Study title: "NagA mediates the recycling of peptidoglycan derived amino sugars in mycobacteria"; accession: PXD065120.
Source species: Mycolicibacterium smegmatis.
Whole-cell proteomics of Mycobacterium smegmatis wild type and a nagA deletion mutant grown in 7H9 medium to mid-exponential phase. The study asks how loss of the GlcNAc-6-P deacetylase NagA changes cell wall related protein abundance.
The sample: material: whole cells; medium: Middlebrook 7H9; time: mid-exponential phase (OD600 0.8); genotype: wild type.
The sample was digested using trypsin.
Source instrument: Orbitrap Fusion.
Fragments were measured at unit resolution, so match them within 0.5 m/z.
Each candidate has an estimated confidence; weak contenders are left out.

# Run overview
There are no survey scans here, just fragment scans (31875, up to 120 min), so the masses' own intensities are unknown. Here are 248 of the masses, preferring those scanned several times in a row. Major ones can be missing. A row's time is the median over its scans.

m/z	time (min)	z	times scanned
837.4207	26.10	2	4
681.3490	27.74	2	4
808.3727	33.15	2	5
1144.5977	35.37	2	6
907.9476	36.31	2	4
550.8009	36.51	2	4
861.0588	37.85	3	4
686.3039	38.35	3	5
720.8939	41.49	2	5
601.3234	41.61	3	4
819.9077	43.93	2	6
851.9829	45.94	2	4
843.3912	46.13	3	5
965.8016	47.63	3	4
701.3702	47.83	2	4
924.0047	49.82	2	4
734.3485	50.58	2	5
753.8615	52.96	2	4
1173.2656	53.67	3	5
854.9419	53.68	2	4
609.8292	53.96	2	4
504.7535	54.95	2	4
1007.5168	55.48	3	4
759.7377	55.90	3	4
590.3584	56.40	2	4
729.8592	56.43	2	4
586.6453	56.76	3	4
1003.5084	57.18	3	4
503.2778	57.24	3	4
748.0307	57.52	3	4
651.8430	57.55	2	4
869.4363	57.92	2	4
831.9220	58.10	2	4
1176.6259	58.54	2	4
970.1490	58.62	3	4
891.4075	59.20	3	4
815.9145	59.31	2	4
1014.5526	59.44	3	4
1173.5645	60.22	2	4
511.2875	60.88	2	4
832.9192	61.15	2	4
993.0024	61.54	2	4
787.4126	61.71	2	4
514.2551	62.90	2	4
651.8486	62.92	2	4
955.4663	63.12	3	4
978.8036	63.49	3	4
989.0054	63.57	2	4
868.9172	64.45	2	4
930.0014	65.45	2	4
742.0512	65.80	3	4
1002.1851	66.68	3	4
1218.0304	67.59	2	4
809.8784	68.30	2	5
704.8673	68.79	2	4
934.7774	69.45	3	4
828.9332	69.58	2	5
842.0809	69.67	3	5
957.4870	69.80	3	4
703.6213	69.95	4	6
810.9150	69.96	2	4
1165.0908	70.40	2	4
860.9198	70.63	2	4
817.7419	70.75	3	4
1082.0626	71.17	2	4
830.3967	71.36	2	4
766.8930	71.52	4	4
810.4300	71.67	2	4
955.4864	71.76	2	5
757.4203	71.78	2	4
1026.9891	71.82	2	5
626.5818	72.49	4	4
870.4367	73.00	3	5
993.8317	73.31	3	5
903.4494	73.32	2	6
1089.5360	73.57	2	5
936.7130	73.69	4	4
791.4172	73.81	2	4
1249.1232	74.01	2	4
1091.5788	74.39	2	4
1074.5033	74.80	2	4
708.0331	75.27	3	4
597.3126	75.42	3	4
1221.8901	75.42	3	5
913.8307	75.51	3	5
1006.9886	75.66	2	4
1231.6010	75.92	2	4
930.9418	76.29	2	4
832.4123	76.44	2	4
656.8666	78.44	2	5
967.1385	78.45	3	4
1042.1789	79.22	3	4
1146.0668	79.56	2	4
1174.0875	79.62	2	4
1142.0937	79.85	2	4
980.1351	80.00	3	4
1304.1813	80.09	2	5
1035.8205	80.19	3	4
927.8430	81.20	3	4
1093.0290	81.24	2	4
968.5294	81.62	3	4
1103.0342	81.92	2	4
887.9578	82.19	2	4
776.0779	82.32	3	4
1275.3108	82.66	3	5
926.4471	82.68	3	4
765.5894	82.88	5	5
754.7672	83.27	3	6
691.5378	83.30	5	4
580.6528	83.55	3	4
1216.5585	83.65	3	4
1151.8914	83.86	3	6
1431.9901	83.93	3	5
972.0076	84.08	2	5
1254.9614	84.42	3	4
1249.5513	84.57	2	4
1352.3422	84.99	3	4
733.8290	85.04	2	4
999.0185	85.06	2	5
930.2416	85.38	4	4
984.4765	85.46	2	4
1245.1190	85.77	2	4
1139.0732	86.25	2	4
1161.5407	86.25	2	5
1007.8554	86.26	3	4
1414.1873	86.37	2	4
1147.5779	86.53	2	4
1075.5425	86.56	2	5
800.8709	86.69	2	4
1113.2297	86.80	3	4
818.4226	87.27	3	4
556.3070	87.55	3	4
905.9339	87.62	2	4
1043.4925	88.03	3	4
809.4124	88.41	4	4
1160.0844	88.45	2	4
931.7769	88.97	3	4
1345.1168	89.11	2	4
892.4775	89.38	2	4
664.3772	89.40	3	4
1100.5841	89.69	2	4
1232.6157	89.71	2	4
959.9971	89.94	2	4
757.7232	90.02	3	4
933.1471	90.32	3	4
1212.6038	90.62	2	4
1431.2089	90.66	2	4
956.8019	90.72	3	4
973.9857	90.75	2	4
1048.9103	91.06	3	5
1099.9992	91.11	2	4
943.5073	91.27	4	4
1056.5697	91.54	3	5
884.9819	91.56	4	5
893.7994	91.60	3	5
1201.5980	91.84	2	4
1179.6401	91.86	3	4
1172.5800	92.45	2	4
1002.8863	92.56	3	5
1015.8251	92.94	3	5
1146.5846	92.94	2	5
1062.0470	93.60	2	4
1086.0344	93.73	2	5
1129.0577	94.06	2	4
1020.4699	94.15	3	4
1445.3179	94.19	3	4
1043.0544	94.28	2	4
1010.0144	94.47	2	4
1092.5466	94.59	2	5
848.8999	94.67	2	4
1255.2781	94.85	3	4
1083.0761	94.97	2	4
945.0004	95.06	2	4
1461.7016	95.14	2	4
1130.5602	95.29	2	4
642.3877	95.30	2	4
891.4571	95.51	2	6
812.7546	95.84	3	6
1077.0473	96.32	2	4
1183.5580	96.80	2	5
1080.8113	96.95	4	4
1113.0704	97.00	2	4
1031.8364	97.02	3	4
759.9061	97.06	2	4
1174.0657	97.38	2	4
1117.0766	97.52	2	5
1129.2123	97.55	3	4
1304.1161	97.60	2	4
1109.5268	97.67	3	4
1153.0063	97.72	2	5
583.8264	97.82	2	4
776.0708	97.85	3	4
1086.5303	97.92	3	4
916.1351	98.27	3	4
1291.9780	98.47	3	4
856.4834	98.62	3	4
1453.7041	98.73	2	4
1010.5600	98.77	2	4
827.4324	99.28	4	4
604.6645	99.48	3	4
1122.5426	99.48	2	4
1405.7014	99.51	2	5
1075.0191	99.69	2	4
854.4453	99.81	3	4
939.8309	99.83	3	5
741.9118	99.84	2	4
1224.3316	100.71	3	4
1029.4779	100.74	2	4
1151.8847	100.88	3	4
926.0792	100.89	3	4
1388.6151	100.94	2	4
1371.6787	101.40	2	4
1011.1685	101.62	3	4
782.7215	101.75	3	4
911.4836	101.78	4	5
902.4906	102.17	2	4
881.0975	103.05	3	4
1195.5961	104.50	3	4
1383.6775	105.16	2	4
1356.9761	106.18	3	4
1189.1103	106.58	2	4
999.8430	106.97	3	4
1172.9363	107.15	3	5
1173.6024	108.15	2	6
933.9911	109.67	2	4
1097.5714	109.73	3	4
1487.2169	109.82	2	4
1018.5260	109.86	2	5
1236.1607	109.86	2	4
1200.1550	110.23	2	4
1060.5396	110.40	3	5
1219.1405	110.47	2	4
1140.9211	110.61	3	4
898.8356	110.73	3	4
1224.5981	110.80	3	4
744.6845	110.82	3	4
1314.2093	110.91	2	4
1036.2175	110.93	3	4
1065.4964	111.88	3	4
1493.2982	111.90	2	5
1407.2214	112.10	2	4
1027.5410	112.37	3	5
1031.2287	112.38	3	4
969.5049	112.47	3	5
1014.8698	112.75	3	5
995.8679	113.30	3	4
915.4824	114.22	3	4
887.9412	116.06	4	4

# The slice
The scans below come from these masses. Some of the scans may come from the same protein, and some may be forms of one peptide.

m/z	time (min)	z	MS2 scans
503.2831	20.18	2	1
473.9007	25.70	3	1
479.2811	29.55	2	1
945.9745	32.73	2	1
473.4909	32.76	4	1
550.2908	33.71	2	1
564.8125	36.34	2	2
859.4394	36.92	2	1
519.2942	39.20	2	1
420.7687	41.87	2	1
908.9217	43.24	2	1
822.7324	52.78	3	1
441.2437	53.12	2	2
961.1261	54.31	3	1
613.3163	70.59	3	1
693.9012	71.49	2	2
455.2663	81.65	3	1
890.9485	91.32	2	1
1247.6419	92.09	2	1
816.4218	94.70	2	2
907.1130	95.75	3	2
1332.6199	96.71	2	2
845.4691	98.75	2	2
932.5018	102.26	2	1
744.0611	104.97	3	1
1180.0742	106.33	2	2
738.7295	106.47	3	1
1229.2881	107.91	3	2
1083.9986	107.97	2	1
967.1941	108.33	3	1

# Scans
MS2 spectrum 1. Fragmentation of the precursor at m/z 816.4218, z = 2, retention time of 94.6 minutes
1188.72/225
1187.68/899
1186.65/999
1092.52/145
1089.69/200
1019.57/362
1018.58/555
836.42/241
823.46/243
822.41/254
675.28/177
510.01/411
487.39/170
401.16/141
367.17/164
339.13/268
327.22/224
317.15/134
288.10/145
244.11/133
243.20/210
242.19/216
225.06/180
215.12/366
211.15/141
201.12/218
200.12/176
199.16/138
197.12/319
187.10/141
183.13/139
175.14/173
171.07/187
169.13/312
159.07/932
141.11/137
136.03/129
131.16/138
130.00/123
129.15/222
Peak labels: 175.14: y1; 487.39: y4; 675.28: y6; 822.41: y7; 1018.58: y9; 510.01: y9^2+; 1089.69: y10; 1186.65: y11; 141.11: b2-H2O; 327.22: b3-H2O; 131.16: a2; 317.15: a3; 1019.57: y9 isotope; 1187.68: y11 isotope
Peptide: GTWTPAPVFGMIAQR, 99%

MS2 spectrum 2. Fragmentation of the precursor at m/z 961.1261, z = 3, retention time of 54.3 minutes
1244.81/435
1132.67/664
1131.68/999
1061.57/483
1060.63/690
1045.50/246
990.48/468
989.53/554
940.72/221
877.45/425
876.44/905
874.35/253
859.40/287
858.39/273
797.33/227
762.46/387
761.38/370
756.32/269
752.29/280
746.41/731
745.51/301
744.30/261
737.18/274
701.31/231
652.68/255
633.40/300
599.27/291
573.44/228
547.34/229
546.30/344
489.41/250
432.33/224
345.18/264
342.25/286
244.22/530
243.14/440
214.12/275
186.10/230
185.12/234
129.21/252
Peak labels: 244.22: y2; 345.18: y3; 432.33: y4; 489.41: y5; 546.30: y6; 633.40: y7; 761.38: y8; 876.44: y9; 989.53: y10; 1131.68: y12; 1244.81: y13; 214.12: b2; 342.25: b3; 745.51: b14^2+; 129.21: y1-H2O; 744.30: y8-NH3; 858.39: y9-H2O; 859.40: y9-NH3; 1060.63: y11 or b20^2+; 877.45: y9 isotope; 1132.67: y12 isotope
Peptide: VNQQQADKM(ox)TSGQGFIAALDQSGGSTPK via the M+1 peak, 90%

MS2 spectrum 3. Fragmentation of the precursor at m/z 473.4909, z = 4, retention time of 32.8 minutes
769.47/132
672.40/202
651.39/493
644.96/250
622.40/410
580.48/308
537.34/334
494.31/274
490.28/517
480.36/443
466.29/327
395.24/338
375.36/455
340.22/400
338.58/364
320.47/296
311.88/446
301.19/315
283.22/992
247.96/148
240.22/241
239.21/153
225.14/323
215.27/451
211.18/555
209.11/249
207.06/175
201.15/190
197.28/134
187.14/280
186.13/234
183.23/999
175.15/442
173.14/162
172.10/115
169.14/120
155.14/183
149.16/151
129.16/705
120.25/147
Peak labels: 175.15: y1; 375.36: y3; 490.28: y4; 129.16: b2; 395.24: b4; 494.31: b5; 247.96: b5^2+; 480.36: b9^2+; 644.96: b12^2+; 769.47: b7-H2O
Peptide: AGHEVHRGDLTDLDSLR, 99%

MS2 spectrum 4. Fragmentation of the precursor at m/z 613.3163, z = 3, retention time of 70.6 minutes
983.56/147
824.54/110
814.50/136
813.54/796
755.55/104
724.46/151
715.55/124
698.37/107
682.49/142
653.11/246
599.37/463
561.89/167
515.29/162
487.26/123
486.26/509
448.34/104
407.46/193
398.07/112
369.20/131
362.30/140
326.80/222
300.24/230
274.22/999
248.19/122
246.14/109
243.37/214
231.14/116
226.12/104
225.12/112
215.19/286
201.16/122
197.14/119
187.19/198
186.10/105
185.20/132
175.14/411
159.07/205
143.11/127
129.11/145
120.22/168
Peak labels: 175.14: y1; 274.22: y2; 486.26: y4; 599.37: y5; 300.24: y5^2+; 698.37: y6; 755.55: y7; 515.29: b4-H2O; 561.89: b10-H2O^2+; 248.19: a2; 120.22: imm(F); 159.07: imm(W); 487.26: y4 isotope
Peptide: QFWAHAVENGVLPDVR, 90%

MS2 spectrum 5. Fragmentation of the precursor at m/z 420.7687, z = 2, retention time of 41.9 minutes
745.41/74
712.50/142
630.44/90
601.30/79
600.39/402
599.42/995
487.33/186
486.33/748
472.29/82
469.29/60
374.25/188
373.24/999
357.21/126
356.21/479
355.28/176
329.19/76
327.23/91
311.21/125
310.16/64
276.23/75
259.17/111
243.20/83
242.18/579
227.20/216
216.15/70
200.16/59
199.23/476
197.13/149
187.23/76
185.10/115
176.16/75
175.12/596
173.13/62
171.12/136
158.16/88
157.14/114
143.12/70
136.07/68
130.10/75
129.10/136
Peak labels: 175.12: y1; 276.23: y2; 373.24: y3; 486.33: y4; 599.42: y5; 712.50: y6; 129.10: b2; 242.18: b3; 355.28: b4; 157.14: y1-H2O; 259.17: y2-NH3; 469.29: y4-NH3; 327.23: a4; 374.25: y3 isotope; 487.33: y4 isotope; 600.39: y5 isotope
Peptide: GAILIPTR, 99%

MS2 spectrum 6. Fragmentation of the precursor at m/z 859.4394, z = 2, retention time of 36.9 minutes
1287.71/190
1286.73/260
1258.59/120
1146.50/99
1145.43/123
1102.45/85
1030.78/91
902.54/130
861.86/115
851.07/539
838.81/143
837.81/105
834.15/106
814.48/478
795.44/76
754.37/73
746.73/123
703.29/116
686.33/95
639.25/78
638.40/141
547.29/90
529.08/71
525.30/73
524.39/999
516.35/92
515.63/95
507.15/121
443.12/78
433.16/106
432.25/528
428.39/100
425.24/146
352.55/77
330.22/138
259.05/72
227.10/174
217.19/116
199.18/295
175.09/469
Peak labels: 175.09: y1; 432.25: y4; 547.29: y5; 703.29: y6; 524.39: y9^2+; 638.40: y11^2+; 227.10: b2; 443.12: b4; 1286.73: b11; 259.05: y2-NH3; 686.33: y6-NH3; 1145.43: y10-NH3; 425.24: b4-H2O; 199.18: a2; 1258.59: y11-NH3 or a11; 433.16: y4 isotope; 1146.50: y10-NH3 isotope; 1287.71: b11 isotope
Peptide: LLSEIDQSERDGVTR, 99%

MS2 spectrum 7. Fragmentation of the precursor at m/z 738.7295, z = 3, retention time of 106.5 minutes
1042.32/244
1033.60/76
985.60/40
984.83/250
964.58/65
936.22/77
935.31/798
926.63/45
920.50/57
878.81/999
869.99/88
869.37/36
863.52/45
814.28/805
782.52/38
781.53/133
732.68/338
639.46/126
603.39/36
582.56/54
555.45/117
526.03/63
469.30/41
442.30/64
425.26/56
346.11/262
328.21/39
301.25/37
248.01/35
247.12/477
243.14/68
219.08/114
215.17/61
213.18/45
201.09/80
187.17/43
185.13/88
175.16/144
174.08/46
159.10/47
Peak labels: 175.16: y1; 442.30: y4; 555.45: y5; 781.53: y7; 526.03: y9^2+; 582.56: y10^2+; 732.68: y12^2+; 814.28: y13^2+; 878.81: y14^2+; 935.31: y15^2+; 984.83: y16^2+; 1042.32: y17^2+; 247.12: b2; 346.11: b3; 425.26: y4-NH3; 219.08: a2; 639.46: y11^2+ or b10^2+; 159.10: imm(W); 782.52: y7 isotope
Peptide: MDVLEYWNIIRPELPGLR, 99%

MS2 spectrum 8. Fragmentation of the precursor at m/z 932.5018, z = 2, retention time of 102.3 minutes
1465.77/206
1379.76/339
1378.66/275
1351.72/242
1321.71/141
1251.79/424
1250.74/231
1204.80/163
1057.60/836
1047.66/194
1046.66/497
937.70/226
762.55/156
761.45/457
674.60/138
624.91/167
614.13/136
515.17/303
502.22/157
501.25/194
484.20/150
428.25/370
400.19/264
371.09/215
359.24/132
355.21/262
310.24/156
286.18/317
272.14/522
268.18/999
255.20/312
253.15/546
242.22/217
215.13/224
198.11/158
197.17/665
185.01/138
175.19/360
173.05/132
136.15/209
Peak labels: 175.19: y1; 272.14: y2; 428.25: y4; 674.60: y6; 761.45: y7; 1046.66: y10; 1250.74: y12; 1321.71: y13; 1378.66: y14; 1465.77: y15; 215.13: b2; 286.18: b3; 197.17: b2-H2O; 268.18: b3-H2O; 762.55: y7 isotope; 1047.66: y10 isotope
Peptide: LTALSGAGFDGISFVGVPR, 99%

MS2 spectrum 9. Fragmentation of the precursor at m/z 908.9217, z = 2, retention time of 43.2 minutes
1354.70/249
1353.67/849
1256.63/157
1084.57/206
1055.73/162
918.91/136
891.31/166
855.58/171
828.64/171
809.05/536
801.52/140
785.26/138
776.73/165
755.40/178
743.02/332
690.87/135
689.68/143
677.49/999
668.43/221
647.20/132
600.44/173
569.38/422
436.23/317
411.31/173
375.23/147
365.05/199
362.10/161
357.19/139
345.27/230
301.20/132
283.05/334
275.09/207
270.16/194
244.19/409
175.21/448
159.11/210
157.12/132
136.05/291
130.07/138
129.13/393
Peak labels: 175.21: y1; 411.31: y3; 569.38: y5; 755.40: y6; 1084.57: y10; 1256.63: y12; 1353.67: y13; 677.49: y13^2+; 157.12: b2; 244.19: b3; 301.20: b4; 283.05: b4-H2O; 129.13: a2; 436.23: a5; 600.44: y11^2+ or b7-H2O; 136.05: imm(Y); 159.11: imm(W); 1354.70: y13 isotope
Peptide: GVSGYPGDGSNAWSAVHR, 99%

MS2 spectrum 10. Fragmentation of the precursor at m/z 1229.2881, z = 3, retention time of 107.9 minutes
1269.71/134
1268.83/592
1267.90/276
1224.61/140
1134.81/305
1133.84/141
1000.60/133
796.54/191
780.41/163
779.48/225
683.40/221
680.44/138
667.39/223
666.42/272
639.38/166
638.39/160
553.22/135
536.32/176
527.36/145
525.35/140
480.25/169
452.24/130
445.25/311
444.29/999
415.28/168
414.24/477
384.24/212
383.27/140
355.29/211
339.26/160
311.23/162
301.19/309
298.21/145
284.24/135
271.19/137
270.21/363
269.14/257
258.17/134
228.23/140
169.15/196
Peak labels: 444.29: y4; 1000.60: y9; 1224.61: y11; 1133.84: y21^2+; 1267.90: y24^2+; 270.21: b3; 383.27: b4; 683.40: b6; 796.54: b7; 258.17: y2-H2O; 480.25: b5-NH3; 666.42: b6-NH3; 779.48: b7-NH3; 1134.81: b10-H2O; 355.29: a4; 445.25: y4 isotope
Peptide: VGLINWLIQDPGNPAVAAEQEFVSHLAEQDPAEK, 90%

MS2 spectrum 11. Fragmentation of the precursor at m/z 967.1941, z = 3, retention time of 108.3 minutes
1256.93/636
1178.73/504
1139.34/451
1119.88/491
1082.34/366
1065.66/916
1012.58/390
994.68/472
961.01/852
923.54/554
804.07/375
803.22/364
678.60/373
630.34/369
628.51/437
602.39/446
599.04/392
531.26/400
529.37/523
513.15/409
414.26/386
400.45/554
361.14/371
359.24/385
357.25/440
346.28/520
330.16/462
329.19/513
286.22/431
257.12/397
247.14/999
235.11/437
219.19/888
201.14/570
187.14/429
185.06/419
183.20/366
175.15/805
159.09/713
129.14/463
Peak labels: 175.15: y1; 359.24: y3; 529.37: y5; 628.51: y6; 923.54: y9; 994.68: y10; 1065.66: y11; 1178.73: y12; 804.07: y16^2+; 961.01: y20^2+; 1119.88: y23^2+; 247.14: b2; 346.28: b3; 219.19: a2
Peptide: VFVTGASGFIGSAVADELIAAGHTVIGLAR, 90%

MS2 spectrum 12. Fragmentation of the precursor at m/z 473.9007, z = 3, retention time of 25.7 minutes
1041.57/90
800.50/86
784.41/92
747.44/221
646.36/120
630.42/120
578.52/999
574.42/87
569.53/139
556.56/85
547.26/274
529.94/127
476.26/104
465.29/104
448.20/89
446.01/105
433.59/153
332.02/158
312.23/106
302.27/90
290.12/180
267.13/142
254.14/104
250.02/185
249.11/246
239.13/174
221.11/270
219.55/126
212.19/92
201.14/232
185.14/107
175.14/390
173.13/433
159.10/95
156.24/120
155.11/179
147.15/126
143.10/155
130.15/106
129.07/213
Peak labels: 175.14: y1; 312.23: y2; 784.41: y6; 239.13: b2; 221.11: b2-H2O; 448.20: b4-H2O; 159.10: imm(W)
Peptide: THNIAVDNGWHR, 98%

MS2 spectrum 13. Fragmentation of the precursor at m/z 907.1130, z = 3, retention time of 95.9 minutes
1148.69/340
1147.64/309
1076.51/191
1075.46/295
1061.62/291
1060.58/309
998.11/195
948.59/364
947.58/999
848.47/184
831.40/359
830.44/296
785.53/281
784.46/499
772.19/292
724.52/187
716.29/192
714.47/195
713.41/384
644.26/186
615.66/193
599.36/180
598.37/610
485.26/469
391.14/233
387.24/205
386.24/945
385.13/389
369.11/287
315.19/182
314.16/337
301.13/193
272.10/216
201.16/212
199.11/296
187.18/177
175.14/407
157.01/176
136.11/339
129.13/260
Peak labels: 175.14: y1; 386.24: y3; 485.26: y4; 598.37: y5; 713.41: y6; 784.46: y7; 947.58: y8; 1060.58: y9; 1147.64: y10; 848.47: b8; 1075.46: b11; 272.10: y2-NH3; 369.11: y3-NH3; 644.26: b6-H2O; 830.44: b17^2+ or b8-H2O; 136.11: imm(Y); 387.24: y3 isotope; 599.36: y5 isotope; 714.47: y6 isotope; 785.53: y7 isotope; 948.59: y8 isotope; 1076.51: b11 isotope
Peptide: TMKDGEGEGVAPTDALSIYADLVPNR, 90%

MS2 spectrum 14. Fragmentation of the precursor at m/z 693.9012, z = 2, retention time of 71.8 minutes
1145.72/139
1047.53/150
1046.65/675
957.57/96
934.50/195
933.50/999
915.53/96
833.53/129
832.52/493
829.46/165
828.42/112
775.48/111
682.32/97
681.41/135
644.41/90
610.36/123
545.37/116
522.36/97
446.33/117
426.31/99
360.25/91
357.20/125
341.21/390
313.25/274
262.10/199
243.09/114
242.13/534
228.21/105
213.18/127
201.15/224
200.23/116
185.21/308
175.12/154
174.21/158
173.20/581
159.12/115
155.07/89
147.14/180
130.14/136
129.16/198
Peak labels: 446.33: y4; 545.37: y5; 775.48: y7; 832.52: y8; 933.50: y9; 1046.65: y10; 1145.72: y11; 129.16: b2; 242.13: b3; 341.21: b4; 915.53: y9-H2O; 313.25: a4; 426.31: a5; 833.53: y8 isotope; 934.50: y9 isotope; 1047.53: y10 isotope
Peptide: AGIVITGTEVLTGR, 99%

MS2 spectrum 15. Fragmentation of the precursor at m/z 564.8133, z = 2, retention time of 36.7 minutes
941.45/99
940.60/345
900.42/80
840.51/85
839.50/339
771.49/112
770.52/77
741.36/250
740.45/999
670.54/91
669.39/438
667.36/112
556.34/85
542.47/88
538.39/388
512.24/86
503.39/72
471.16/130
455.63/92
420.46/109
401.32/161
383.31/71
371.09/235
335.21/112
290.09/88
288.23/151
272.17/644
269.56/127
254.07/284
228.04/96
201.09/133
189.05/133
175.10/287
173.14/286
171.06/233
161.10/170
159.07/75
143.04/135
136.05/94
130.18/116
Peak labels: 175.10: y1; 288.23: y2; 401.32: y3; 538.39: y4; 669.39: y5; 335.21: y5^2+; 740.45: y6; 839.50: y7; 420.46: y7^2+; 940.60: y8; 189.05: b2; 290.09: b3; 383.31: y3-H2O; 171.06: b2-H2O; 272.17: b3-H2O; 161.10: a2; 371.09: y6^2+ or b4-H2O; 670.54: y5 isotope; 741.36: y6 isotope; 840.51: y7 isotope; 941.45: y8 isotope
Peptide: STTVAMHLLR, 99%

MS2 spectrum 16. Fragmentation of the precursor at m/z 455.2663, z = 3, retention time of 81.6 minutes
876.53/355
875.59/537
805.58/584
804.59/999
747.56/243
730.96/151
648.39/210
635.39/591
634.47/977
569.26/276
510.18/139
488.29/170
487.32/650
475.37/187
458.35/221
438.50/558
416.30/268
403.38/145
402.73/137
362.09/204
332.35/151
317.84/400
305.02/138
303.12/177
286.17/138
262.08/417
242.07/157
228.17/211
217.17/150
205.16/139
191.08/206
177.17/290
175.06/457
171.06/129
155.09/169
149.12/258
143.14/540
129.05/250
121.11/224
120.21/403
Peak labels: 175.06: y1; 303.12: y2; 416.30: y3; 487.32: y4; 634.47: y5; 317.84: y5^2+; 747.56: y6; 804.59: y7; 402.73: y7^2+; 875.59: y8; 438.50: y8^2+; 569.26: y11^2+; 228.17: b3; 120.21: imm(F); 488.29: y4 isotope; 805.58: y7 isotope; 876.53: y8 isotope
Peptide: GGLGGFAGLFALKR, 99%

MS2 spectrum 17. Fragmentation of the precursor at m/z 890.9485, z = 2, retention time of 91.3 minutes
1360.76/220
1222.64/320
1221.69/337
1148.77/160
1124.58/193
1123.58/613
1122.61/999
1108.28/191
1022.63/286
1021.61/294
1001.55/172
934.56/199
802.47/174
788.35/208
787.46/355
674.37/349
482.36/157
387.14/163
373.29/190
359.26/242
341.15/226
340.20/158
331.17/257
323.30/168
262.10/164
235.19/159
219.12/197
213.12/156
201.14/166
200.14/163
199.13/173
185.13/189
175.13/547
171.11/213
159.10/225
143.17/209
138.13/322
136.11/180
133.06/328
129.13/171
Peak labels: 175.13: y1; 359.26: y3; 674.37: y6; 787.46: y7; 934.56: y8; 1021.61: y9; 1122.61: y10; 1221.69: y11; 171.11: b2; 331.17: b3; 143.17: a2; 788.35: y7 isotope; 1123.58: y10 isotope; 1222.64: y11 isotope
Peptide: GLC(cam)TQVTSFLGEEALR, 99%

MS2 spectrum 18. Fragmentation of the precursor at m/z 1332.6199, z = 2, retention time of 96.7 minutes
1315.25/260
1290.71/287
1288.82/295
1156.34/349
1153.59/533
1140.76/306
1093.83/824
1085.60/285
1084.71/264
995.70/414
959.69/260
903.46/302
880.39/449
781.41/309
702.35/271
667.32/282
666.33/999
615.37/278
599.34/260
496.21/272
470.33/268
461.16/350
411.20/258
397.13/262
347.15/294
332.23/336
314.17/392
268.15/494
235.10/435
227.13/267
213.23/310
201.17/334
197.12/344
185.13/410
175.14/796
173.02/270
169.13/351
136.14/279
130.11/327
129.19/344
Peak labels: 175.14: y1; 666.33: y6; 781.41: y7; 880.39: y8; 1153.59: y11; 1290.71: y12; 903.46: y16^2+; 1093.83: y20^2+; 1084.71: y20-H2O^2+; 332.23: b3-H2O; 461.16: b4-H2O; 235.10: a2; 995.70: y9 or y18^2+; 667.32: y6 isotope
Peptide: DFSEPVALNWSQHGTDVDFGSLSR, 90%

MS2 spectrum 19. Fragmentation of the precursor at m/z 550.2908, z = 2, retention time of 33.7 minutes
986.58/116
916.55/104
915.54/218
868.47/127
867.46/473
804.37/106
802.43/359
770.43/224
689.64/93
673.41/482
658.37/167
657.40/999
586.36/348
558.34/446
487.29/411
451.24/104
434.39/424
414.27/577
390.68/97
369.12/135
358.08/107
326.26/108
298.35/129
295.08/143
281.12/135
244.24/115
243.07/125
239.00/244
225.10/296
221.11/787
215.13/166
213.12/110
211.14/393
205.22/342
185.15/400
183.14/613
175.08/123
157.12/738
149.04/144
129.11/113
Peak labels: 175.08: y1; 487.29: y5; 558.34: y6; 673.41: y7; 802.43: y8; 915.54: y9; 986.58: y10; 185.15: b2; 298.35: b3; 157.12: a2 or y1-H2O; 916.55: y9 isotope
Peptide: LALEDAPAGSR, 99%

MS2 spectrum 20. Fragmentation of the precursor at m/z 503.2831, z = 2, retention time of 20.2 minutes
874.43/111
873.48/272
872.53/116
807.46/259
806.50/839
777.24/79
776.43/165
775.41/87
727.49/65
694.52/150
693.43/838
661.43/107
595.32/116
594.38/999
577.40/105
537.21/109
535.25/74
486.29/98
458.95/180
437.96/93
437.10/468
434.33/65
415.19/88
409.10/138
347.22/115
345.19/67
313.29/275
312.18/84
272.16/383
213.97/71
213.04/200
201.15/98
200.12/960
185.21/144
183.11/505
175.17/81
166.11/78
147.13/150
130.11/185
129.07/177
Peak labels: 175.17: y1; 272.16: y2; 409.10: y3; 537.21: y4; 594.38: y5; 693.43: y6; 347.22: y6^2+; 806.50: y7; 200.12: b2; 313.29: b3; 577.40: y5-NH3; 183.11: b2-NH3; 595.32: y5 isotope; 694.52: y6 isotope; 807.46: y7 isotope
Peptide: AQLVGQHPR, 99%

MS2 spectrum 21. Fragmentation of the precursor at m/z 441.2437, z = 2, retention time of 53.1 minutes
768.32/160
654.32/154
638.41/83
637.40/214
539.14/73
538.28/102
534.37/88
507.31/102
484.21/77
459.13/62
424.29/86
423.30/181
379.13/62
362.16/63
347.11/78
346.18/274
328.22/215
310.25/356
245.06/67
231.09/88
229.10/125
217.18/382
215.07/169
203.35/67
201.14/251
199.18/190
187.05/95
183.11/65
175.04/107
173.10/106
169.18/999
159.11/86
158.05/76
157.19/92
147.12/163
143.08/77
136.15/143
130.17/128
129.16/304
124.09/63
Peak labels: 147.12: y1; 310.25: y2; 423.30: y3; 538.28: y4; 637.40: y5; 768.32: y6; 245.06: b2; 459.13: b4; 129.16: y1-H2O; 217.18: a2; 136.15: imm(Y); 638.41: y5 isotope
Peptide: LMVDLYK, 99%

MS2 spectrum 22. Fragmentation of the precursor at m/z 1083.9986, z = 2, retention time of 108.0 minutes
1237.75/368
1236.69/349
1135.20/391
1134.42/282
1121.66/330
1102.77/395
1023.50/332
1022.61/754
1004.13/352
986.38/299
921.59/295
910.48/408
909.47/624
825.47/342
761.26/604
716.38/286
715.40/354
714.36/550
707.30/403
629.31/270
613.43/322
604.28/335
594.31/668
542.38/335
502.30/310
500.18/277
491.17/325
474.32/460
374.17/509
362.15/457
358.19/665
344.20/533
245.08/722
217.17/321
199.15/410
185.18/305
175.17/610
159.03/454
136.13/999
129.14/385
Peak labels: 374.17: y4; 594.31: y6; 707.30: y7; 909.47: y9; 1022.61: y10; 1121.66: y11; 1236.69: y12; 217.17: b2; 129.14: y1-H2O; 199.15: b2-H2O; 362.15: b3-H2O; 136.13: imm(Y); 910.48: y9 isotope; 1023.50: y10 isotope
Peptide: ESYFDTGMDVLSDLGYGGLK, 90%

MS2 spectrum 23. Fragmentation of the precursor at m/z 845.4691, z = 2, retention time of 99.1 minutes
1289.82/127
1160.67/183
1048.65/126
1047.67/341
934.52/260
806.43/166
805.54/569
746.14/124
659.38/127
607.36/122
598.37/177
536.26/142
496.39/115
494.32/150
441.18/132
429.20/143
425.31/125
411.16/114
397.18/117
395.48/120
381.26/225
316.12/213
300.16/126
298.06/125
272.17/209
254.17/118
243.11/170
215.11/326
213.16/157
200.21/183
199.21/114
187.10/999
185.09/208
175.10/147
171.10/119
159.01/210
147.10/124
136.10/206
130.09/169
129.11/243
Peak labels: 147.10: y1; 381.26: y3; 494.32: y4; 607.36: y5; 805.54: y7; 934.52: y8; 1047.67: y9; 1160.67: y10; 1289.82: y11; 215.11: b2; 272.17: b3; 129.11: y1-H2O; 200.21: y2-H2O; 254.17: b3-H2O; 187.10: a2; 136.10: imm(Y); 806.43: y7 isotope; 1048.65: y9 isotope
Peptide: TLGEELLEPTLIYAK, 99%

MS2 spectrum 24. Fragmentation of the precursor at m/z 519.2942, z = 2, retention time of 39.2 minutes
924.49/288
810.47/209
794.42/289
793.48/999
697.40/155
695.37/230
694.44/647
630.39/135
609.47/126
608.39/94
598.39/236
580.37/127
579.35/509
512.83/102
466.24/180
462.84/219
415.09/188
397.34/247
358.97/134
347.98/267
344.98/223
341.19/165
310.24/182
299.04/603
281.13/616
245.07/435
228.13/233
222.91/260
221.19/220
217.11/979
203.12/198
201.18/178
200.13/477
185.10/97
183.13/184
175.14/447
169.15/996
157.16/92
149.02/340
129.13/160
Against scan 21, this peptide measures about 156.10 Da heavier. Recurring here: scan 21's b2. Shifted by that mass: scan 21's y2 to 466.24 (y3 here), y3 to 579.35 (y4 here), y4 to 694.44 (y5 here), y5 to 793.48 (y6 here), y6 to 924.49 (y7 here).
Peak labels: 175.14: y1; 466.24: y3; 579.35: y4; 694.44: y5; 347.98: y5^2+; 793.48: y6; 397.34: y6^2+; 924.49: y7; 462.84: y7^2+; 245.07: b2; 157.16: y1-H2O; 228.13: b2-NH3; 217.11: a2; 580.37: y4 isotope; 695.37: y5 isotope; 794.42: y6 isotope
Peptide: LMVDLYKR, 99%

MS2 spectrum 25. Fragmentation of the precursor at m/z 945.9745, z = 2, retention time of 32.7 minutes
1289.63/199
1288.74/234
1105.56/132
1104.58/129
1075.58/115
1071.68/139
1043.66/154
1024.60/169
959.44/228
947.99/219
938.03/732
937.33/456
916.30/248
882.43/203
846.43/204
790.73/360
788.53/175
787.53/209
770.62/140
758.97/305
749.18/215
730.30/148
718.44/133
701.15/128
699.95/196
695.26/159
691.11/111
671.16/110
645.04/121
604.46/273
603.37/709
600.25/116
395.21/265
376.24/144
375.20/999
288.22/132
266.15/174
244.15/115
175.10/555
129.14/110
Same neutral mass as scan 3, in a different charge state and at about the same time. Recurring here: that scan's b2, b4, b12^2+, y1 and y3.
Peak labels: 175.10: y1; 288.22: y2; 375.20: y3; 603.37: y5; 718.44: y6; 1104.58: y10; 749.18: y13^2+; 882.43: y15^2+; 129.14: b2; 266.15: b3; 395.21: b4; 787.53: b7; 959.44: b9; 1288.74: b12; 645.04: b12^2+; 758.97: b14^2+; 937.33: precursor-H2O^2+; 376.24: y3 isotope; 604.46: y5 isotope; 1289.63: b12 isotope
Peptide: AGHEVHRGDLTDLDSLR, 99%

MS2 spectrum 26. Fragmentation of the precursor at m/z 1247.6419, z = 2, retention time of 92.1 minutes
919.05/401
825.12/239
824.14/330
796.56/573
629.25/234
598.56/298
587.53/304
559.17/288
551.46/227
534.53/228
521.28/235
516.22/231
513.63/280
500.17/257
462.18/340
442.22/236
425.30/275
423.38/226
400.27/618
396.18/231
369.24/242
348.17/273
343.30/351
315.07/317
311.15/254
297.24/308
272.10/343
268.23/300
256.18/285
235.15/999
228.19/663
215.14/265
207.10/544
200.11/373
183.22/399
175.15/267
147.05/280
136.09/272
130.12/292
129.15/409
Peak labels: 147.05: y1; 423.38: y3; 551.46: y4; 919.05: y16^2+; 235.15: b2; 348.17: b3; 462.18: b4; 559.17: b5; 129.15: y1-H2O; 207.10: a2; 136.09: imm(Y)
Peptide: SFLNPVPHVSFVYGADNVQYLK, 90%

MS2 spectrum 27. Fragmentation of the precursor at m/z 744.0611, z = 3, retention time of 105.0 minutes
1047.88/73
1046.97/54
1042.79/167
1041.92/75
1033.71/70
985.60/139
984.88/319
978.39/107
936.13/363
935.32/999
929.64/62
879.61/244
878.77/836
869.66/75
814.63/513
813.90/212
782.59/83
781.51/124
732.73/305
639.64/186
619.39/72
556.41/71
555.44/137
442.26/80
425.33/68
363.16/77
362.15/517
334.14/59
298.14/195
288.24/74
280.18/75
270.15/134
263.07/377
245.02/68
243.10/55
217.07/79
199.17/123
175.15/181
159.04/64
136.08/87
Relative to scan 7, the neutral mass is about 15.99 Da heavier. The peaks in common include scan 7's y4, y5, y7, y12^2+, y13^2+, y14^2+, y15^2+ and y16^2+. Shifted by that mass: scan 7's b2 to 263.07, b3 to 362.15.
Peak labels: 175.15: y1; 288.24: y2; 442.26: y4; 555.44: y5; 781.51: y7; 639.64: y11^2+; 732.73: y12^2+; 813.90: y13^2+; 878.77: y14^2+; 935.32: y15^2+; 984.88: y16^2+; 263.07: b2; 362.15: b3; 270.15: y2-H2O; 425.33: y4-NH3; 869.66: y14-H2O^2+; 245.02: b2-H2O; 334.14: a3; 136.08: imm(Y); 159.04: imm(W); 363.16: b3 isotope
Peptide: M(ox)DVLEYWNIIRPELPGLR, 99%

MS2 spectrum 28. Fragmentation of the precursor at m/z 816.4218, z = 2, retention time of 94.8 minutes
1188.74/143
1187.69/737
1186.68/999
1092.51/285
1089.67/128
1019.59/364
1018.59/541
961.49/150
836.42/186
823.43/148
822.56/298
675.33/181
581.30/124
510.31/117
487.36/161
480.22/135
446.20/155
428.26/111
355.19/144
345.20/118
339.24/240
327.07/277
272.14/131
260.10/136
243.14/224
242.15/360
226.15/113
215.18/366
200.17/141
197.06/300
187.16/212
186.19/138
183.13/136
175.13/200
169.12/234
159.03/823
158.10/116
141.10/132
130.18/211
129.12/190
Same precursor as scan 1 and at about the same time. Recurring here: that scan's y1, y4, y6, y7, y9, y10 and y11.
Peak labels: 175.13: y1; 487.36: y4; 675.33: y6; 822.56: y7; 1018.59: y9; 1089.67: y10; 1186.68: y11; 345.20: b3; 446.20: b4; 158.10: y1-NH3; 141.10: b2-H2O; 327.07: b3-H2O; 428.26: b4-H2O; 823.43: y7 isotope; 1019.59: y9 isotope; 1187.69: y11 isotope
Peptide: GTWTPAPVFGMIAQR, 99%

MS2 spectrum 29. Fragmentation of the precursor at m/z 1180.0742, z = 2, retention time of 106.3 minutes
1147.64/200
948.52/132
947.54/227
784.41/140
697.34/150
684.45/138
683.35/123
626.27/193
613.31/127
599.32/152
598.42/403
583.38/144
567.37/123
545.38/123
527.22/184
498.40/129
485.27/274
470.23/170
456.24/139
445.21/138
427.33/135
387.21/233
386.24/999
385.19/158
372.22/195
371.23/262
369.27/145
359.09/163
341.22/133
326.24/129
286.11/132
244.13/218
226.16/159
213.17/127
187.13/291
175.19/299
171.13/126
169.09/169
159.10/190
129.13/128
Compared with scan 13, the neutral mass is about 360.18 Da lighter. Shared peaks include scan 13's y1, y3, y4, y5, y7, y8 and y10.
Peak labels: 175.19: y1; 386.24: y3; 485.27: y4; 598.42: y5; 784.41: y7; 947.54: y8; 1147.64: y10; 359.09: b4; 369.27: y3-NH3; 341.22: b4-H2O; 470.23: b5-H2O; 527.22: b6-H2O; 626.27: b7-H2O; 697.34: b8-H2O; 387.21: y3 isotope; 599.32: y5 isotope; 948.52: y8 isotope
Peptide: DGEGEGVAPTDALSIYADLVPNR, 90%

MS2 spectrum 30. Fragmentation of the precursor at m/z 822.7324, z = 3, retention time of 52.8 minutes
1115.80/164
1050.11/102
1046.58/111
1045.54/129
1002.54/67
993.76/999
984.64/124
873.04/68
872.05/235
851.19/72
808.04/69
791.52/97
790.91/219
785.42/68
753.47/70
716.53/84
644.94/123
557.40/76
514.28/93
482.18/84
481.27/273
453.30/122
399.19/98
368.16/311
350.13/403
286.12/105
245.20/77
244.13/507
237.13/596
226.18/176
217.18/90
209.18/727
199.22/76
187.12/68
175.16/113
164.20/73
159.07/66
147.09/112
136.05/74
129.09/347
Peak labels: 147.09: y1; 244.13: y2; 187.12: y3^2+; 557.40: y9^2+; 851.19: y14^2+; 993.76: y17^2+; 1050.11: y18^2+; 1115.80: y19^2+; 237.13: b2; 368.16: b3; 481.27: b4; 129.09: y1-H2O; 226.18: y2-H2O; 785.42: y13-H2O^2+; 984.64: y17-H2O^2+; 350.13: b3-H2O; 209.18: a2; 453.30: a4; 482.18: b4 isotope
Peptide: HVMIPGMIDEDDDRPIEMKPK, 90%

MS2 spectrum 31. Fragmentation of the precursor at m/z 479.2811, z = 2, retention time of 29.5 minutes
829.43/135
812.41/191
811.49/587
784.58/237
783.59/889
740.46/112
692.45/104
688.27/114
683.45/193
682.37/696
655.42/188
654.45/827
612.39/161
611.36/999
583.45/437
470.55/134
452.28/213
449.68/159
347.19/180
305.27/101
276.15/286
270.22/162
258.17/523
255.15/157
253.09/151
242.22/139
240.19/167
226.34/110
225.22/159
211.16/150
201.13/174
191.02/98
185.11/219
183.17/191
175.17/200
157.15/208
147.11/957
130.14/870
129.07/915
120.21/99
Peak labels: 147.11: y1; 276.15: y2; 347.19: y3; 688.27: y6; 270.22: b2; 611.36: b5; 682.37: b6; 811.49: b7; 258.17: y2-H2O; 253.09: b2-NH3; 129.07: a1; 242.22: a2; 452.28: a4; 470.55: precursor-H2O^2+; 612.39: b5 isotope; 683.45: b6 isotope; 812.41: b7 isotope
Peptide: RLPLMAEK, 99%

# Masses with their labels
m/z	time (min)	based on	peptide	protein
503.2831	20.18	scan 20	AQLVGQHPR	purM
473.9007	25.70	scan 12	THNIAVDNGWHR	Beta-1,3-glucanase (I7FS33)
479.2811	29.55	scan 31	RLPLMAEK	mqo
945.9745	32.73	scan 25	AGHEVHRGDLTDLDSLR	NAD-dependent epimerase/dehydratase (A0QXY6)
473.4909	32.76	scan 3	AGHEVHRGDLTDLDSLR	NAD-dependent epimerase/dehydratase (A0QXY6)
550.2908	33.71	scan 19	LALEDAPAGSR	NAD-dependent epimerase/dehydratase (A0QXY6)
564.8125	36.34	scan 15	STTVAMHLLR	cinA
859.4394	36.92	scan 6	LLSEIDQSERDGVTR	folK
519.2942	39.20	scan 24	LMVDLYKR	5,10-methylenetetrahydrofolate reductase (A0R6M0)
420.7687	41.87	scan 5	GAILIPTR	5,10-methylenetetrahydrofolate reductase (A0R6M0)
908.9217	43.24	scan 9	GVSGYPGDGSNAWSAVHR	NAD-dependent epimerase/dehydratase (A0QXY6)
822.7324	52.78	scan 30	HVMIPGMIDEDDDRPIEMKPK	5,10-methylenetetrahydrofolate reductase (A0R6M0)
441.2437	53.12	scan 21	LMVDLYK	5,10-methylenetetrahydrofolate reductase (A0R6M0)
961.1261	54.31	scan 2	VNQQQADKM(ox)TSGQGFIAALDQSGGSTPK via the M+1 peak	Fructose-bisphosphate aldolase class 1 (A0QY23)
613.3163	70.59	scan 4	QFWAHAVENGVLPDVR	mqo
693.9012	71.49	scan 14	AGIVITGTEVLTGR	cinA
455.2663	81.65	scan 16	GGLGGFAGLFALKR	purM
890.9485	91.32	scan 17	GLC(cam)TQVTSFLGEEALR	5,10-methylenetetrahydrofolate reductase (A0R6M0)
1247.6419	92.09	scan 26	SFLNPVPHVSFVYGADNVQYLK	mqo
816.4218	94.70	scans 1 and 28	GTWTPAPVFGMIAQR	purM
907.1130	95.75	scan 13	TMKDGEGEGVAPTDALSIYADLVPNR	5,10-methylenetetrahydrofolate reductase (A0R6M0)
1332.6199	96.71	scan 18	DFSEPVALNWSQHGTDVDFGSLSR	mqo
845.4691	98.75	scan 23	TLGEELLEPTLIYAK	purM
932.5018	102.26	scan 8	LTALSGAGFDGISFVGVPR	5,10-methylenetetrahydrofolate reductase (A0R6M0)
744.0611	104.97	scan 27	M(ox)DVLEYWNIIRPELPGLR	5,10-methylenetetrahydrofolate reductase (A0R6M0)
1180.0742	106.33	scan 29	DGEGEGVAPTDALSIYADLVPNR	5,10-methylenetetrahydrofolate reductase (A0R6M0)
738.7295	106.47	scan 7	MDVLEYWNIIRPELPGLR	5,10-methylenetetrahydrofolate reductase (A0R6M0)
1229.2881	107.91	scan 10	VGLINWLIQDPGNPAVAAEQEFVSHLAEQDPAEK	5,10-methylenetetrahydrofolate reductase (A0R6M0)
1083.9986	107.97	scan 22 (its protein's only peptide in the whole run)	ESYFDTGMDVLSDLGYGGLK	Transcriptional regulator (A0QNL9) (rests on one peptide)
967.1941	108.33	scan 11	VFVTGASGFIGSAVADELIAAGHTVIGLAR	NAD-dependent epimerase/dehydratase (A0QXY6)

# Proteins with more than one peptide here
- Scans 1, 16, 20, 23 and 28: 4 peptides of Phosphoribosylformylglycinamidine cyclo-ligase (purM, A0R4D8). These scans cover residues 46-59, 225-239, 280-294 and 351-359 of its 360 residues.
- Scans 3, 9, 11, 19 and 25: 4 peptides of NAD-dependent epimerase/dehydratase (MSMEG_3470, A0QXY6). These scans cover residues 3-32, 43-59, 175-192 and 201-211 of its 303 residues.
- Scans 4, 18, 26 and 31: 4 peptides of Probable malate:quinone oxidoreductase (mqo, A0QVL2). These scans cover residues 97-134, 161-168 and 170-193 of its 510 residues.
- Scans 5, 7, 8, 10, 13, 17, 21, 24, 27, 29 and 30: 10 peptides of 5,10-methylenetetrahydrofolate reductase (MSMEG_6596, A0R6M0). These scans cover residues 49-103, 106-158, 217-250 and 253-260 of its 302 residues.
- Scans 14 and 15: 2 peptides of CinA-like protein (cinA, A0QY28). These scans cover residues 5-18 and 410-419 of its 427 residues.